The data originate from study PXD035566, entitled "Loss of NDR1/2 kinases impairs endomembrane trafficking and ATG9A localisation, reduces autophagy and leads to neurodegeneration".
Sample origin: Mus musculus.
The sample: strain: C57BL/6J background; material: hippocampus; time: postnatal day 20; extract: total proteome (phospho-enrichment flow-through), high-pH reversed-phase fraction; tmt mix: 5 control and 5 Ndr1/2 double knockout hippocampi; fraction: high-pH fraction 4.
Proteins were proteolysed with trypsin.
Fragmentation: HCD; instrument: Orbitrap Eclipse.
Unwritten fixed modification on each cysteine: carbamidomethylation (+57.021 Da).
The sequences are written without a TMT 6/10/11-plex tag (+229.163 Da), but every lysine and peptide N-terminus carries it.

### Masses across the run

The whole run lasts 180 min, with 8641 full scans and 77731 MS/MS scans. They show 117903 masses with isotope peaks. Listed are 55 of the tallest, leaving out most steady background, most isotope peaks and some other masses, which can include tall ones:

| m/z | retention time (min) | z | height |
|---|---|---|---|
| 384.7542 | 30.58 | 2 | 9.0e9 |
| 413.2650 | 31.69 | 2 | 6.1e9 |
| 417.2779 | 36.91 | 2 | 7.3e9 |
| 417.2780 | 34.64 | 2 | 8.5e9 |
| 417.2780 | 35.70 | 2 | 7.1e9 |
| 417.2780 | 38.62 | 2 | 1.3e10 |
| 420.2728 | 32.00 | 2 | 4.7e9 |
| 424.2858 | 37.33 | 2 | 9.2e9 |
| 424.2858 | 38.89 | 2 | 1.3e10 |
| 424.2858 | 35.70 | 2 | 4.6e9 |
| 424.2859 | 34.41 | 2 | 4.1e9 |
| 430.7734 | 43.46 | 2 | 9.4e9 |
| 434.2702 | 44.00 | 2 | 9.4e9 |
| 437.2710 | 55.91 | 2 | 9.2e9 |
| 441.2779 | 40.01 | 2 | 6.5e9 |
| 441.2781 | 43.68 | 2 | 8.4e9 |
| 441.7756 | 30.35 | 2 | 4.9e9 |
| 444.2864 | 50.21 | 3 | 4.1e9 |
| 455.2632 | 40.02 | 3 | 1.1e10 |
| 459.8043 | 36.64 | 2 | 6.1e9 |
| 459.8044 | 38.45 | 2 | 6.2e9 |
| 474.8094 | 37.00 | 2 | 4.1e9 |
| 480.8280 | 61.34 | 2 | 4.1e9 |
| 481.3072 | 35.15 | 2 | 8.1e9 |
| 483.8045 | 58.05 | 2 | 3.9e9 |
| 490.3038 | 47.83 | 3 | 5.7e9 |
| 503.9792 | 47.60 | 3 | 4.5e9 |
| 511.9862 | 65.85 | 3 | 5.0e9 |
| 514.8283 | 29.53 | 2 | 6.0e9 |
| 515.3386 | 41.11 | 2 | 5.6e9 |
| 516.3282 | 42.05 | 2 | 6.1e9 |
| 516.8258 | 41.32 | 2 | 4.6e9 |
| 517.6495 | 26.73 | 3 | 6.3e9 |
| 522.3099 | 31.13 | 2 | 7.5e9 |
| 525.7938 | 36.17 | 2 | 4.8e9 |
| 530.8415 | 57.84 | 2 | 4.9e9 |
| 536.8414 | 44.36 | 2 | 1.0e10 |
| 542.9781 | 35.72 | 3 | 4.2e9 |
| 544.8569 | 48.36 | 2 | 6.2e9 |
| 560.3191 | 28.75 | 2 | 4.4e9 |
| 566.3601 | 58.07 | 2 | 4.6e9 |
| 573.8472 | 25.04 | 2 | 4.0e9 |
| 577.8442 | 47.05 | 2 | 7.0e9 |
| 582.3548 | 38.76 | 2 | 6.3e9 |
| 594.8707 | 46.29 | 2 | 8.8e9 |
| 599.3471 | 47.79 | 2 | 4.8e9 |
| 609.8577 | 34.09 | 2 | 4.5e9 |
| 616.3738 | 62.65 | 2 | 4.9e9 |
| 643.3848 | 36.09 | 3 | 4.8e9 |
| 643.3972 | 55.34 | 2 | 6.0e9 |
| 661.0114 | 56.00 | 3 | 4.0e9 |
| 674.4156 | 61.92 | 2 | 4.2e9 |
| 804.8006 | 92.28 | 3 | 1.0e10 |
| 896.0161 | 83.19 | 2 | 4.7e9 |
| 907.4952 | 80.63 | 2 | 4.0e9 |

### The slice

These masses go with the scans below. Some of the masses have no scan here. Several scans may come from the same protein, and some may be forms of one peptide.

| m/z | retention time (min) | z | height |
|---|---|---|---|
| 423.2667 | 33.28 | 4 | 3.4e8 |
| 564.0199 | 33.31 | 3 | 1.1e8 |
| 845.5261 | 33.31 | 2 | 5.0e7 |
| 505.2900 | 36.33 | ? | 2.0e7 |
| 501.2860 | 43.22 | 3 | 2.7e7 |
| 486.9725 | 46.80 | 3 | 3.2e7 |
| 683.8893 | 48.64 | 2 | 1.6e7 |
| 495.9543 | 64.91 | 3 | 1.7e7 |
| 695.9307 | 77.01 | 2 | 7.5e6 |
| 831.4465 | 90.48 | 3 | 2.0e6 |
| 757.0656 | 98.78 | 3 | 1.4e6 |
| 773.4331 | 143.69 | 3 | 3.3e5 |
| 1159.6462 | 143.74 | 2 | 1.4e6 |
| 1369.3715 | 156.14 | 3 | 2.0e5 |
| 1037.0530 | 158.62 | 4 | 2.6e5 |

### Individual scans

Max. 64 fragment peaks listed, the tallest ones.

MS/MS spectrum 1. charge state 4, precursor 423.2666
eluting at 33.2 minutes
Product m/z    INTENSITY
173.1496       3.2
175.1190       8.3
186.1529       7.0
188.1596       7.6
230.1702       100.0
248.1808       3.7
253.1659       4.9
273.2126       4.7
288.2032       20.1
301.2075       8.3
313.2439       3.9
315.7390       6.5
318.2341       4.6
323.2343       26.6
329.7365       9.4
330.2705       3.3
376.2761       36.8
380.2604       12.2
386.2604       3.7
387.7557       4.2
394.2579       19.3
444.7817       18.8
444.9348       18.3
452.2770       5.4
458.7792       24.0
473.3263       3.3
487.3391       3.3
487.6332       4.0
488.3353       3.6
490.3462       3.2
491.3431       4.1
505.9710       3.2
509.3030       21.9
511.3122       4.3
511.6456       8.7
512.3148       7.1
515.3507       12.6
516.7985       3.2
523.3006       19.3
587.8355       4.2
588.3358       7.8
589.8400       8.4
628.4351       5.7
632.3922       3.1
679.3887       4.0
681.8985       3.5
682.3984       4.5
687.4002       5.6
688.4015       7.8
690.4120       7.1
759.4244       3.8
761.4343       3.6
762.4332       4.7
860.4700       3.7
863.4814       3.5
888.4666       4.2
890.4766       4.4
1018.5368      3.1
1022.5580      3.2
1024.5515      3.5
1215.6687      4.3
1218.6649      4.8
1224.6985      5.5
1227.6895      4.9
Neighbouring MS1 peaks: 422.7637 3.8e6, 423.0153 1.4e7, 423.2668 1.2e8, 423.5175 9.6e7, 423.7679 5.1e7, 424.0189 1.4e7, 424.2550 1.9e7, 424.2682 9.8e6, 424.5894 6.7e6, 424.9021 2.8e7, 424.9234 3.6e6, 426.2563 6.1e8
Proposed sequence: AKEEELRK (secure, 99%)
From: KH domain-containing, RNA-binding, signal transduction-associated protein 3 (Khdrbs3, Q9R226) (or a close relative)
Annotated peaks: cleaved tag 230.1702 | y(1) 376.2761 | y(3)++ 323.2343 | b(4)++ 458.7792 | b(3)++ 394.2579 | b(5)++ 523.3006 | y(2)-NH3 515.3507 | b(2)++ 329.7365 | b(1) 301.2075 | y(3)-NH3 628.4351 | y(5)++ 452.2770 | a(1) 273.2126 | y(4)++ 387.7557 | y(6)++ 516.7985

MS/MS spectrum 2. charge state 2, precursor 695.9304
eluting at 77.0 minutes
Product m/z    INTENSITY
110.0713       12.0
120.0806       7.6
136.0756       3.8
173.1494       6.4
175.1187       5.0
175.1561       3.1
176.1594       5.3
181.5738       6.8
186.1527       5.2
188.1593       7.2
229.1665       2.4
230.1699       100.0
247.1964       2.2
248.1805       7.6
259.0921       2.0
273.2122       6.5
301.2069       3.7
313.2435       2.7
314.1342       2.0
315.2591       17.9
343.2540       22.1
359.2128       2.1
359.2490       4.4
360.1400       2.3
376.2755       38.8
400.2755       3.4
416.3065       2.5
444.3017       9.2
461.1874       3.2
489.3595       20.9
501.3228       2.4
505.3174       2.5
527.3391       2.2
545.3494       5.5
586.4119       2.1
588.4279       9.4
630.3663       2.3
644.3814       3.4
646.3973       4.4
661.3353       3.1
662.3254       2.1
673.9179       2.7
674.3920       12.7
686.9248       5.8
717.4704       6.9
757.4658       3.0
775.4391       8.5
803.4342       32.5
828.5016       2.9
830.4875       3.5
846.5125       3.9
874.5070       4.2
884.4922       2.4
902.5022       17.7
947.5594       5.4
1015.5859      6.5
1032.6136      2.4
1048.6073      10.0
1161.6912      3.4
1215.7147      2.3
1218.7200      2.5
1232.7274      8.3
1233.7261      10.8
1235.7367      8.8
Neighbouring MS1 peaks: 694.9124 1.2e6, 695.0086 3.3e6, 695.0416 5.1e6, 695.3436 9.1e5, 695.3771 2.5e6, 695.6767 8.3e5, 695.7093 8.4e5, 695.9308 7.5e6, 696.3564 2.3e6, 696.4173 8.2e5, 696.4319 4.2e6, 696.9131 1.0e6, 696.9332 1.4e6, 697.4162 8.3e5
Proposed sequence: LTTEEVIK (secure, 99%)
From: Protein phosphatase 1G (Ppm1g, Q61074)
Annotated peaks: cleaved tag 230.1699 | y(1) 376.2755 | b(5) 803.4342 | b(1) 343.2540 | y(2) 489.3595 | a(1) 315.2591 | b(6) 902.5022 | b(4) 674.3920 | y(7) 1048.6073 | y(3) 588.4279 | b(2) 444.3017 | a(5) 775.4391 | y(4) 717.4704 | b(7) 1015.5859 | precursor-H2O++ 686.9248 | b(3) 545.3494 | y(6) 947.5594 | a(4) 646.3973 | y(1)-NH3 359.2490 | a(6) 874.5070 | y(5) 846.5125 | internal TTEE 461.1874 | y(5)-H2O 828.5016 | a(2) 416.3065 | b(6)-H2O 884.4922 | internal TEE 360.1400 | b(3)-H2O 527.3391 | internal EE 259.0921

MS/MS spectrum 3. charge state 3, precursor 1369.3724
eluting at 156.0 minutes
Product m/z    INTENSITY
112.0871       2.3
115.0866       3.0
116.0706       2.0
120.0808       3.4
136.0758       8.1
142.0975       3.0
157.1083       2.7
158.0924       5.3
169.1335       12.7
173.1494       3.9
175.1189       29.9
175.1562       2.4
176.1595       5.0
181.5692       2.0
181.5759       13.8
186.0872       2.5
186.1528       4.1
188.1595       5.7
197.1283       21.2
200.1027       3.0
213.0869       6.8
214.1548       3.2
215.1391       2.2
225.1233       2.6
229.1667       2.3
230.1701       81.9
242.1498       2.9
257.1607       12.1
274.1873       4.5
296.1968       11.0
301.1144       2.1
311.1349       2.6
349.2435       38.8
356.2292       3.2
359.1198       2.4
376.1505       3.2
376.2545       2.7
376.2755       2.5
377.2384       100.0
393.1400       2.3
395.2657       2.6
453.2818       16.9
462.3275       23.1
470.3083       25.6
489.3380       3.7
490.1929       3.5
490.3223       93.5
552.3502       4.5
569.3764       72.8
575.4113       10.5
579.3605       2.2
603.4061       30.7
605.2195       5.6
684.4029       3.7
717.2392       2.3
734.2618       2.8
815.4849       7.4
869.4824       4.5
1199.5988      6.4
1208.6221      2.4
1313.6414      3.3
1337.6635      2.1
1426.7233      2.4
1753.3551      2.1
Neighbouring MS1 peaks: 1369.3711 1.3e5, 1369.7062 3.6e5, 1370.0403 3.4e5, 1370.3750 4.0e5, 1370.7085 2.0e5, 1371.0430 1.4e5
Proposed sequence: FLIPDYNDEIRQAQLQELTYLNGGSENADVPVVR (probable, 90%)
From: KH domain-containing, RNA-binding, signal transduction-associated protein 3 (Khdrbs3, Q9R226)
Annotated peaks: b(1) 377.2384 | b(2) 490.3223 | cleaved tag 230.1701 | y(5) 569.3764 | a(1) 349.2435 | b(3) 603.4061 | y(1) 175.1189 | y(4) 470.3083 | a(2) 462.3275 | internal VP 197.1283 | y(4)-NH3 453.2818 | internal VP-CO 169.1335 | y(2)-NH3 257.1607 | internal VPV 296.1968 | a(3) 575.4113 | imm Y 136.0758 | b(5) 815.4849 | internal PD 213.0869 | y(12) 1199.5988 | internal PDYND 605.2195 | y(1)-NH3 158.0924 | y(5)-NH3 552.3502 | y(8) 869.4824 | y(2) 274.1873 | y(6) 684.4029 | internal PDYN 490.1929 | imm F 120.0808 | y(13) 1313.6414 | internal QL-CO 214.1548 | y(3)-NH3 356.2292 | internal PDY 376.1505 | internal QA 200.1027 | internal QL 242.1498 | internal PDYNDE 734.2618 | y(1)-H2O 157.1083 | internal VPVV 395.2657 | internal NA 186.0872 | internal NDE 359.1198 | y(14) 1426.7233 | imm R-NH3 112.0871 | internal DYN 393.1400 | internal LT 215.1391 | internal NAD 301.1144

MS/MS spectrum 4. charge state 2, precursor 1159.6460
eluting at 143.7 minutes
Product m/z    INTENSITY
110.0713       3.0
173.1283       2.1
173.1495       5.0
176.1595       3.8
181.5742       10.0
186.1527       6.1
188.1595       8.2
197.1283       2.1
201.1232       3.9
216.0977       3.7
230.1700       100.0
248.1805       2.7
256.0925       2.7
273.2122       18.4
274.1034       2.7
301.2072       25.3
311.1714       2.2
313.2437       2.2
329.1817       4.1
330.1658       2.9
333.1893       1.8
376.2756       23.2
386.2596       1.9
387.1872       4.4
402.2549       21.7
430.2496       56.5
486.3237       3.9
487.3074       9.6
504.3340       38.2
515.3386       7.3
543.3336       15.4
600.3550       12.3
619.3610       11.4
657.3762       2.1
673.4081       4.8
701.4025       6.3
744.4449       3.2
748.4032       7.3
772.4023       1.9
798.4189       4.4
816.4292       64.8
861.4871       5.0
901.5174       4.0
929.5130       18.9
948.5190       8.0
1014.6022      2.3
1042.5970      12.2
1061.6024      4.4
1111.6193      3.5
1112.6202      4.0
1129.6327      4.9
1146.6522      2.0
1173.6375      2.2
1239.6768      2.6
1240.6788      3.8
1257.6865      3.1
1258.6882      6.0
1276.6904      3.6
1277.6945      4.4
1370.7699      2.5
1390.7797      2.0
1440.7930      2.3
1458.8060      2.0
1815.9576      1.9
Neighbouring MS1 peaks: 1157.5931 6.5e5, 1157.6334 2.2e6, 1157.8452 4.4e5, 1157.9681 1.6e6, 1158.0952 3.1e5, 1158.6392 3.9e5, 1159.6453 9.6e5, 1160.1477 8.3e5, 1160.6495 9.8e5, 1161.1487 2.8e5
Proposed sequence: AELGTDLLSQLSLEDQK (secure, 99%)
From: Structural maintenance of chromosomes protein 3 (Smc3, Q9CW03)
Annotated peaks: cleaved tag 230.1700 | b(6) 816.4292 | b(2) 430.2496 | y(2) 504.3340 | b(1) 301.2072 | y(1) 376.2756 | a(2) 402.2549 | b(7) 929.5130 | a(1) 273.2122 | b(3) 543.3336 | b(4) 600.3550 | b(8) 1042.5970 | y(3) 619.3610 | y(2)-NH3 487.3074 | y(6) 948.5190 | a(3) 515.3386 | y(4) 748.4032 | b(5) 701.4025 | y(9)-H2O 1258.6882 | y(5) 861.4871 | b(9) 1129.6327 | a(5) 673.4081 | y(9) M+1 1277.6945 | y(7) 1061.6024 | b(6)-H2O 798.4189 | internal LGTD 387.1872 | internal LSQ 329.1817 | b(9)-H2O M+1 1112.6202 | a(7) 901.5174 | internal LS 201.1232 | y(2)-H2O 486.3237 | b(10)-H2O M+1 1240.6788 | internal SQ 216.0977 | y(9) 1276.6904 | b(9)-H2O 1111.6193 | b(10) 1257.6865 | internal TDL 330.1658 | internal GTD 274.1034 | internal GTD-H2O 256.0925 | b(10)-H2O 1239.6768 | b(11) 1370.7699 | a(8) 1014.6022 | internal LSQ-H2O 311.1714 | internal LS-CO 173.1283

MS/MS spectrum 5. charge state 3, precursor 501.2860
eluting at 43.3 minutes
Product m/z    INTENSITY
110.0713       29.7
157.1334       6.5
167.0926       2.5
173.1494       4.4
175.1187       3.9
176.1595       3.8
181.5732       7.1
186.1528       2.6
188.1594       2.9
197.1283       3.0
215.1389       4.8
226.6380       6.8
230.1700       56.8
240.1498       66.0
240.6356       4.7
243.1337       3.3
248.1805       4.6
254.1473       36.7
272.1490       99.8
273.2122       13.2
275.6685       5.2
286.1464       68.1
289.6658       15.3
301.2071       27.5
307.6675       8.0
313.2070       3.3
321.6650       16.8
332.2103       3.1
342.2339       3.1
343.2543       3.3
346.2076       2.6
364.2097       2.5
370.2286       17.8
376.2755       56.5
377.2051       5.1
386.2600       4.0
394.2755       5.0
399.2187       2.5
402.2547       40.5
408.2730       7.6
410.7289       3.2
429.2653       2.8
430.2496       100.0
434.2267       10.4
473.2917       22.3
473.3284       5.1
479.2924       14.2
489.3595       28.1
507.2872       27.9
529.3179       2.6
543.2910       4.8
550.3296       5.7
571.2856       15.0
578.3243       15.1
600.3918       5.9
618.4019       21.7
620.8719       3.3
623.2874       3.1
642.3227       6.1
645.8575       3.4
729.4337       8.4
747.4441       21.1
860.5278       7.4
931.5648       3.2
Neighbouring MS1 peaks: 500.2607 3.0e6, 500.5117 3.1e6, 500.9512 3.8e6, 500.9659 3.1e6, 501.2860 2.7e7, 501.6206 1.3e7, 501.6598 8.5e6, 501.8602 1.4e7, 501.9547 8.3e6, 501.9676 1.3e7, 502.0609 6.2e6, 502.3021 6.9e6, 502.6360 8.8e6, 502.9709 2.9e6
Proposed sequence: M[+15.9949]GHALEEIK (secure, 99%)
From: KH domain-containing, RNA-binding, signal transduction-associated protein 3 (Khdrbs3, Q9R226)
Annotated peaks: b(3)++ 286.1464 | cleaved tag 230.1700 | y(1) 376.2755 | imm H 110.0713 | y(2) 489.3595 | b(3)-CH4SO 507.2872 | y(3) 618.4019 | y(4) 747.4441 | b(2)-CH4SO 370.2286 | b(4)++ 321.6650 | b(4)-CH4SO 578.3243 | b(3) 571.2856 | b(2) 434.2267 | y(4)-H2O 729.4337 | y(5) 860.5278 | b(4) 642.3227 | y(3)-H2O 600.3918 | b(1) 377.2051 | a(3) 543.2910 | y(6) 931.5648

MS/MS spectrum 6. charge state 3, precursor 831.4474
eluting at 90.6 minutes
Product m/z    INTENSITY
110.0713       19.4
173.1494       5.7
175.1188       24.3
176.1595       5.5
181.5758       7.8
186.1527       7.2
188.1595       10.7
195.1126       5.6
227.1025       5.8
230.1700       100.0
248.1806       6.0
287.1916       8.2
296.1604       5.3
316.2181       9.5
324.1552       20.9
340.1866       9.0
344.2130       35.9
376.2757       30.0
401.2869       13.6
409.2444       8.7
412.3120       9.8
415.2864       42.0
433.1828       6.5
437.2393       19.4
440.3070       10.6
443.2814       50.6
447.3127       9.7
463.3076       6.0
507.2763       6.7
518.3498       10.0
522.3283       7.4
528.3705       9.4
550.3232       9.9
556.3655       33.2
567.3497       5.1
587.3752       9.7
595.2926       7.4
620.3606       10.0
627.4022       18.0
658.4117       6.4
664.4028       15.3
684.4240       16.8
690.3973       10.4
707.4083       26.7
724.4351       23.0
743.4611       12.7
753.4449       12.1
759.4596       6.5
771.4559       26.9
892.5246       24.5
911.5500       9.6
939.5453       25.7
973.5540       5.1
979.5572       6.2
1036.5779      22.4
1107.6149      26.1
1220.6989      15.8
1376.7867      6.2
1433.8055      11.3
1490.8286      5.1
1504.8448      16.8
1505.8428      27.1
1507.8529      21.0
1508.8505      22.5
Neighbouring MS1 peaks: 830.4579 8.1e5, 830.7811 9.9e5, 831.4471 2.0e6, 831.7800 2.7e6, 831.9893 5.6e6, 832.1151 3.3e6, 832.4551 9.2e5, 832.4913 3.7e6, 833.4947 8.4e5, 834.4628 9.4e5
Proposed sequence: NYLWREENAEQQALAAK (probable, 90%)
From: Structural maintenance of chromosomes protein 3 (Smc3, Q9CW03)
Annotated peaks: cleaved tag 230.1700 | b(1) 344.2130 | y(1) 376.2757 | y(3) 518.3498 | b(3) 620.3606 | y(2) 447.3127 | y(4)++ 316.2181 | b(2) 507.2763
Likely co-fragmented peptide: GGVIAGSPAPPELIR [z=2] - y(1) 175.1188 | y(3) 401.2869 | b(3) 443.2814 | b(4) 556.3655 | b(5) 627.4022 | b(6) 684.4240 | y(6) 724.4351 | b(7) 771.4559 | y(8) 892.5246 | b(9) 939.5453 | y(9) 979.5572 | y(10) 1036.5779 | y(11) 1107.6149 | y(12) 1220.6989 | y(14) 1376.7867

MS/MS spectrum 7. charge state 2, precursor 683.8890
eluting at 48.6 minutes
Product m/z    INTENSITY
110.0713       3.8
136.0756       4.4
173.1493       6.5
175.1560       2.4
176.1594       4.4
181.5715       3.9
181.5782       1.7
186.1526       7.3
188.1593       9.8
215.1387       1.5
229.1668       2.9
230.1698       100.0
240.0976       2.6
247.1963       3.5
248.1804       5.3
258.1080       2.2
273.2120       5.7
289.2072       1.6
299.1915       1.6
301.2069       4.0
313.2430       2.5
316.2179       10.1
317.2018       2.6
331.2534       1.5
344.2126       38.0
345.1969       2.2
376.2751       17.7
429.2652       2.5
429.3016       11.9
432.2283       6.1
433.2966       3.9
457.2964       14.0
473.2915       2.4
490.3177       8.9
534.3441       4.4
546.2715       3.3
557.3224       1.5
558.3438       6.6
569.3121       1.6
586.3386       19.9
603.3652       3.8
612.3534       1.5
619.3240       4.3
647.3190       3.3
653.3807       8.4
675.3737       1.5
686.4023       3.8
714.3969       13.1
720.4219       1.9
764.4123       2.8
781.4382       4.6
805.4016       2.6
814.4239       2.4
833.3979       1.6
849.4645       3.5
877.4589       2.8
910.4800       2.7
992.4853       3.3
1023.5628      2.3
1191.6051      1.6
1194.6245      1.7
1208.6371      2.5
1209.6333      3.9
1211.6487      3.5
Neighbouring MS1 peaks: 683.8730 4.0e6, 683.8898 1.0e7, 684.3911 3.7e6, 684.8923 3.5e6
Proposed sequence: NLEQYNK (secure, 99%)
From: Structural maintenance of chromosomes protein 3 (Smc3, Q9CW03)
Annotated peaks: cleaved tag 230.1698 | b(1) 344.2126 | b(3) 586.3386 | y(1) 376.2751 | b(2) 457.2964 | b(4) 714.3969 | a(2) 429.3016 | a(1) 316.2179 | y(2) 490.3177 | y(3) 653.3807 | a(3) 558.3438 | y(4) 781.4382 | imm Y 136.0756 | a(4) 686.4023 | a(5) 849.4645 | b(5) 877.4589 | y(4)-NH3 764.4123 | y(5) 910.4800 | internal EQ-H2O 240.0976 | y(2)-NH3 473.2915 | y(6) 1023.5628 | internal EQ 258.1080 | b(3)-NH3 569.3121 | precursor-NH3++ 675.3737

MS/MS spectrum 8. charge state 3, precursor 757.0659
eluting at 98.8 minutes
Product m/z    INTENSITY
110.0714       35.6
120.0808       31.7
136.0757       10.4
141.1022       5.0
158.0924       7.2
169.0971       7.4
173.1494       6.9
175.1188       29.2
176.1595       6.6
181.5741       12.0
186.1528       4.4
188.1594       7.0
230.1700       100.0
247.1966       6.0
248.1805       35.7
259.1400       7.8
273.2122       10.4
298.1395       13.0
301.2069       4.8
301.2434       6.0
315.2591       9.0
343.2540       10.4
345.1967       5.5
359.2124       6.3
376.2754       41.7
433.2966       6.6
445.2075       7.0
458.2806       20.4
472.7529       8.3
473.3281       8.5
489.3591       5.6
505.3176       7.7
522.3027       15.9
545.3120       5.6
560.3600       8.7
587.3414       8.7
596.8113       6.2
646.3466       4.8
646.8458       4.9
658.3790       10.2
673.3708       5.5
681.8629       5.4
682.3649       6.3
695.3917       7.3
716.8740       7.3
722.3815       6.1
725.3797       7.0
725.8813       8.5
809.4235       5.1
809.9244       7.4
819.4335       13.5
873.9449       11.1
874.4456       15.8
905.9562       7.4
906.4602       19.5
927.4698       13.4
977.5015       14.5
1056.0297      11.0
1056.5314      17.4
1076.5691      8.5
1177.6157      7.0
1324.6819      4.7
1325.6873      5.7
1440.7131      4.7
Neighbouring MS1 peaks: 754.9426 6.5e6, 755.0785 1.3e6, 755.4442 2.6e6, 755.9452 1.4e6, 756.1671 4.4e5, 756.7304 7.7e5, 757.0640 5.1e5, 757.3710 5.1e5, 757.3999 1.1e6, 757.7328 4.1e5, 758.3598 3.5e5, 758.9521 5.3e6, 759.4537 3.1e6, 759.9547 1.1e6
Proposed sequence: IDSQRDFTVASPAEFVTR isolated at M+1 (secure, 99%)
From: Acetyl-CoA carboxylase 1 (Acaca, Q5SWU9)
Annotated peaks: cleaved tag 230.1700 | imm F 120.0808 | y(1) 175.1188 | b(2) 458.2806 | y(8) 906.4602 | y(4) 522.3027 | b(14)++ M+1 874.4456 | y(9) 977.5015 | y(7) 819.4335 | b(6)-NH3 927.4698 | internal PAE 298.1395 | b(14)++ 873.9449 | b(1) 343.2540 | a(1) 315.2591 | b(11)++ M+1 725.8813 | y(10) 1076.5691 | b(6)++ 472.7529 | y(2)-NH3 259.1400 | y(16)++ 905.9562 | b(13)++ M+1 809.9244 | y(1)-NH3 158.0924 | b(11)++ 725.3797 | y(11) 1177.6157 | internal PAEF 445.2075 | b(10)++ M+1 682.3649 | b(8)++ 596.8113 | y(6) 722.3815 | y(12) M+1 1325.6873 | b(3) 545.3120 | b(4) 673.3708 | b(10)++ 681.8629 | b(13)++ 809.4235 | b(9)++ M+1 646.8458 | b(9)++ 646.3466 | y(12) 1324.6819

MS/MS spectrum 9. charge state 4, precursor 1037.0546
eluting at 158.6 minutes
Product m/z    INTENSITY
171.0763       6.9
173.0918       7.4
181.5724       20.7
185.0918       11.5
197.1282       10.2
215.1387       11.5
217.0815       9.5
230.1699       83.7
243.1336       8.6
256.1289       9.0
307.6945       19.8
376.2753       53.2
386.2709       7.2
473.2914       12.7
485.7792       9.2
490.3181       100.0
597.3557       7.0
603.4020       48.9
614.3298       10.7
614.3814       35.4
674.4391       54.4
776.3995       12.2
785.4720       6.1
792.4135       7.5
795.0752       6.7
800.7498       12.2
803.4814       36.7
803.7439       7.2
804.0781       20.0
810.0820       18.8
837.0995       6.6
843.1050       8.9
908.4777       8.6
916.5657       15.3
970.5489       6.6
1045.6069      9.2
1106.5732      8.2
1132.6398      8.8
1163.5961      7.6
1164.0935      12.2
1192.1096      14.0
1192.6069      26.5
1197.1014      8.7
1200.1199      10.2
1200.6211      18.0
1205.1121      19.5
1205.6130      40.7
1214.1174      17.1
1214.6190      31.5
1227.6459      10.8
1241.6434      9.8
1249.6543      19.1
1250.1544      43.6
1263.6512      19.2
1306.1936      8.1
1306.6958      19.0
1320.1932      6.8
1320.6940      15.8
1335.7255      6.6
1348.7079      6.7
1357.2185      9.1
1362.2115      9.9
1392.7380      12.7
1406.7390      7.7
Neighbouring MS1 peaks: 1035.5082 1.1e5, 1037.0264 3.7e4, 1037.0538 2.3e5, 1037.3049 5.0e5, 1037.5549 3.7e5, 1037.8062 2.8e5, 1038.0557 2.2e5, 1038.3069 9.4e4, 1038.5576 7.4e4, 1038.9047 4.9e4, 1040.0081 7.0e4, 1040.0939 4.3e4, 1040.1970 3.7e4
Proposed sequence: RLDQVEQELNELRETEGGTVLTATTSELEAINK (secure, 99%)
From: Structural maintenance of chromosomes protein 3 (Smc3, Q9CW03)
Annotated peaks: y(2) 490.3181 | cleaved tag 230.1699 | y(4) 674.4391 | y(1) 376.2753 | y(3) 603.4020 | b(19)-NH3++ 1205.6130 | y(5) 803.4814 | b(3) 614.3814 | b(19)++ M+1 1214.6190 | b(3)++ 307.6945 | b(19)-H2O++ 1205.1121 | b(20)++ 1263.6512 | b(19)++ 1214.1174 | b(21)++ M+1 1320.6940 | y(6) 916.5657 | y(2)-NH3 473.2914 | b(18)++ M+1 1164.0935 | internal LT 215.1387 | b(8) 1227.6459 | b(8)++ 614.3298 | internal LT-H2O 197.1282 | b(22)-NH3++ 1362.2115 | internal SE 217.0815 | y(7) 1045.6069 | b(6)++ 485.7792 | y(8) 1132.6398 | internal EL 243.1336 | b(16)++ 1106.5732 | b(18)++ 1163.5961 | b(11)++ 792.4135 | internal TA 173.0918 | b(1) 386.2709 | b(3)-NH3 597.3557 | b(21)++ 1320.1932 | b(6) 970.5489 | y(5)-H2O 785.4720

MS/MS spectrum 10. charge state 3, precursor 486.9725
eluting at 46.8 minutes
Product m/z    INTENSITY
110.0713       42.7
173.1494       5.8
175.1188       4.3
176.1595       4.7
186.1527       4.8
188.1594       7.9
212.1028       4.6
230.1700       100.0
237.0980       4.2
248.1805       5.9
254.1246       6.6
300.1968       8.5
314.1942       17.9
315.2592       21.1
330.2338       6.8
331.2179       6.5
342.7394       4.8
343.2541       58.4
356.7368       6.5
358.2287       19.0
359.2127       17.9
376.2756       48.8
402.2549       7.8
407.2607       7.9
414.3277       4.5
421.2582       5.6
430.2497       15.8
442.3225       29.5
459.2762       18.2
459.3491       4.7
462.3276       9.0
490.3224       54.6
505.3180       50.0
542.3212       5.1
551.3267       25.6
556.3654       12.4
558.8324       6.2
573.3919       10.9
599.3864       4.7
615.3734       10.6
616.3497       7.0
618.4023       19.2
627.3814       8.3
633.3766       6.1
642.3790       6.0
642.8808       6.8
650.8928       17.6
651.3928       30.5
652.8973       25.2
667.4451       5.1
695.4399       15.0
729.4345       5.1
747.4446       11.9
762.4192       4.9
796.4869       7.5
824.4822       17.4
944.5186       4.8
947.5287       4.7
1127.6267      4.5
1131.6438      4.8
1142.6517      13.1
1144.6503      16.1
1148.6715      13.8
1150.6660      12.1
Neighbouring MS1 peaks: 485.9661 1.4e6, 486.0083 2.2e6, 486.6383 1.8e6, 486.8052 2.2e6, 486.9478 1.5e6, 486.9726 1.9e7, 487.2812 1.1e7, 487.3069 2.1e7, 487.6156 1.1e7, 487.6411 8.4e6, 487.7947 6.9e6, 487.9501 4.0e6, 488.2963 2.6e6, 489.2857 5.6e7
Proposed sequence: LVNREIEK (secure, 99%)
From: KH domain-containing, RNA-binding, signal transduction-associated protein 3 (Khdrbs3, Q9R226)
Annotated peaks: cleaved tag 230.1700 | b(1) 343.2541 | y(2) 505.3180 | y(1) 376.2756 | b(2) 442.3225 | a(1) 315.2592 | y(3) 618.4023 | b(5)-NH3 824.4822 | b(4)-NH3 695.4399 | b(3) 556.3654 | y(4) 747.4446 | b(4)++ 356.7368 | y(7)++ 558.8324 | b(5)++ 421.2582 | y(4)-H2O 729.4345 | b(7)++ 542.3212 | a(2) 414.3277

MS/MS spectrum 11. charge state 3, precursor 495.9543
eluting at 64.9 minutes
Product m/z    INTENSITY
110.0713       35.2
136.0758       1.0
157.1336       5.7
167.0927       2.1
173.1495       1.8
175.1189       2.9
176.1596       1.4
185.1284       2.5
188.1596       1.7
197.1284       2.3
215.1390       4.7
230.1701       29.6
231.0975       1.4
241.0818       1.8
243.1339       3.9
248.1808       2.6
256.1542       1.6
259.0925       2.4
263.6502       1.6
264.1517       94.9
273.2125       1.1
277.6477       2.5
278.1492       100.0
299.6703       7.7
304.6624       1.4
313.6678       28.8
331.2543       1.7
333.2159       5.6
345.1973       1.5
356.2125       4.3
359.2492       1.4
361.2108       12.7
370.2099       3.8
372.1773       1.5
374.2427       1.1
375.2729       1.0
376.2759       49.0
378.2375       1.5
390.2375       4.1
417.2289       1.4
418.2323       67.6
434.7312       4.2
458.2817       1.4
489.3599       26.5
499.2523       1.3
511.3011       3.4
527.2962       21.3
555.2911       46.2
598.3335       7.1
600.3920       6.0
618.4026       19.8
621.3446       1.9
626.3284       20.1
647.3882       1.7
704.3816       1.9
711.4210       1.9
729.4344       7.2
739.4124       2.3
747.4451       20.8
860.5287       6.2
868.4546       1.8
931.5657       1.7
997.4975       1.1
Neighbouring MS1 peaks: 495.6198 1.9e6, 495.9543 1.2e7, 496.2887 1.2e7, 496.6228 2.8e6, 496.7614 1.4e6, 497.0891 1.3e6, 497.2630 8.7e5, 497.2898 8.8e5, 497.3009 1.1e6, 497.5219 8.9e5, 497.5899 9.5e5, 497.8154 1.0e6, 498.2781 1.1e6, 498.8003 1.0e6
Against scan 5, this peptide measures about 16.00 Da lighter. Shared peaks include that scan's y(1), y(2), y(3), y(4), y(5) and y(6). Shifted by that mass, divided by the ion's charge: that scan's b(1) to 361.2108, b(2) to 418.2323, b(3) to 555.2911, b(3)++ to 278.1492, b(4) to 626.3284.
Proposed sequence: MGHALEEIK (secure, 99%)
From: KH domain-containing, RNA-binding, signal transduction-associated protein 3 (Khdrbs3, Q9R226)
Annotated peaks: b(3)++ 278.1492 | b(2) 418.2323 | y(1) 376.2759 | b(3) 555.2911 | imm H 110.0713 | cleaved tag 230.1701 | b(4)++ 313.6678 | y(2) 489.3599 | a(3) 527.2962 | y(4) 747.4451 | b(4) 626.3284 | y(3) 618.4026 | b(1) 361.2108 | y(4)-H2O 729.4344 | a(4) 598.3335 | y(5) 860.5287 | y(3)-H2O 600.3920 | internal AL-CO 157.1336 | a(1) 333.2159 | internal LE-CO 215.1390 | b(6)++ 434.7312 | a(2) 390.2375 | internal LE 243.1339 | b(5)++ 370.2099 | internal AL 185.1284 | internal EE 259.0925 | b(5) 739.4124 | a(5) 711.4210 | b(6) 868.4546 | internal EE-H2O 241.0818 | y(6) 931.5657 | internal LEE 372.1773 | internal EE-CO 231.0975 | y(1)-NH3 359.2492 | b(4)-H2O++ 304.6624 | b(7)++ 499.2523 | b(7) 997.4975

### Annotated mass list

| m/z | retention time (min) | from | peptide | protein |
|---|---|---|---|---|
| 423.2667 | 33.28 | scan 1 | AKEEELRK | Khdrbs3 (or a close relative) |
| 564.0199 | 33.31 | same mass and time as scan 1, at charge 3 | AKEEELRK | Khdrbs3 (or a close relative) |
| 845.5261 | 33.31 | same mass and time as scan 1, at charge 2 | AKEEELRK | Khdrbs3 (or a close relative) |
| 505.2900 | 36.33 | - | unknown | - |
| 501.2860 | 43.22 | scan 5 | M[+15.9949]GHALEEIK | Khdrbs3 |
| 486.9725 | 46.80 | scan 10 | LVNREIEK | Khdrbs3 |
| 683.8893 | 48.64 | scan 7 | NLEQYNK | Smc3 |
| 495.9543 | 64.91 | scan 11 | MGHALEEIK | Khdrbs3 |
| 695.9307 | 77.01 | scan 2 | LTTEEVIK | Ppm1g |
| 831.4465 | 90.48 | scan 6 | NYLWREENAEQQALAAK | Smc3 |
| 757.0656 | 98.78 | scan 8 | IDSQRDFTVASPAEFVTR isolated at M+1 | Acaca |
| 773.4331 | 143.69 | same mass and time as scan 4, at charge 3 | AELGTDLLSQLSLEDQK | Smc3 |
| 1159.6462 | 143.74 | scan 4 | AELGTDLLSQLSLEDQK | Smc3 |
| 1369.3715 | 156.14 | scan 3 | FLIPDYNDEIRQAQLQELTYLNGGSENADVPVVR | Khdrbs3 |
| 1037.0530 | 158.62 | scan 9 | RLDQVEQELNELRETEGGTVLTATTSELEAINK | Smc3 |

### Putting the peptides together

- Scans 1, 3, 5, 10 and 11: 4 peptides of KH domain-containing, RNA-binding, signal transduction-associated protein 3 (Khdrbs3, Q9R226). These scans cover residues 26-33, 107-114, 144-152 and 154-187 of its 346 residues. 1 of the peptides could also come from a close relative.
- Scans 4, 6, 7 and 9: 4 peptides of Structural maintenance of chromosomes protein 3 (Smc3, Q9CW03). These scans cover residues 430-436, 470-486, 779-795 and 839-871 of its 1217 residues.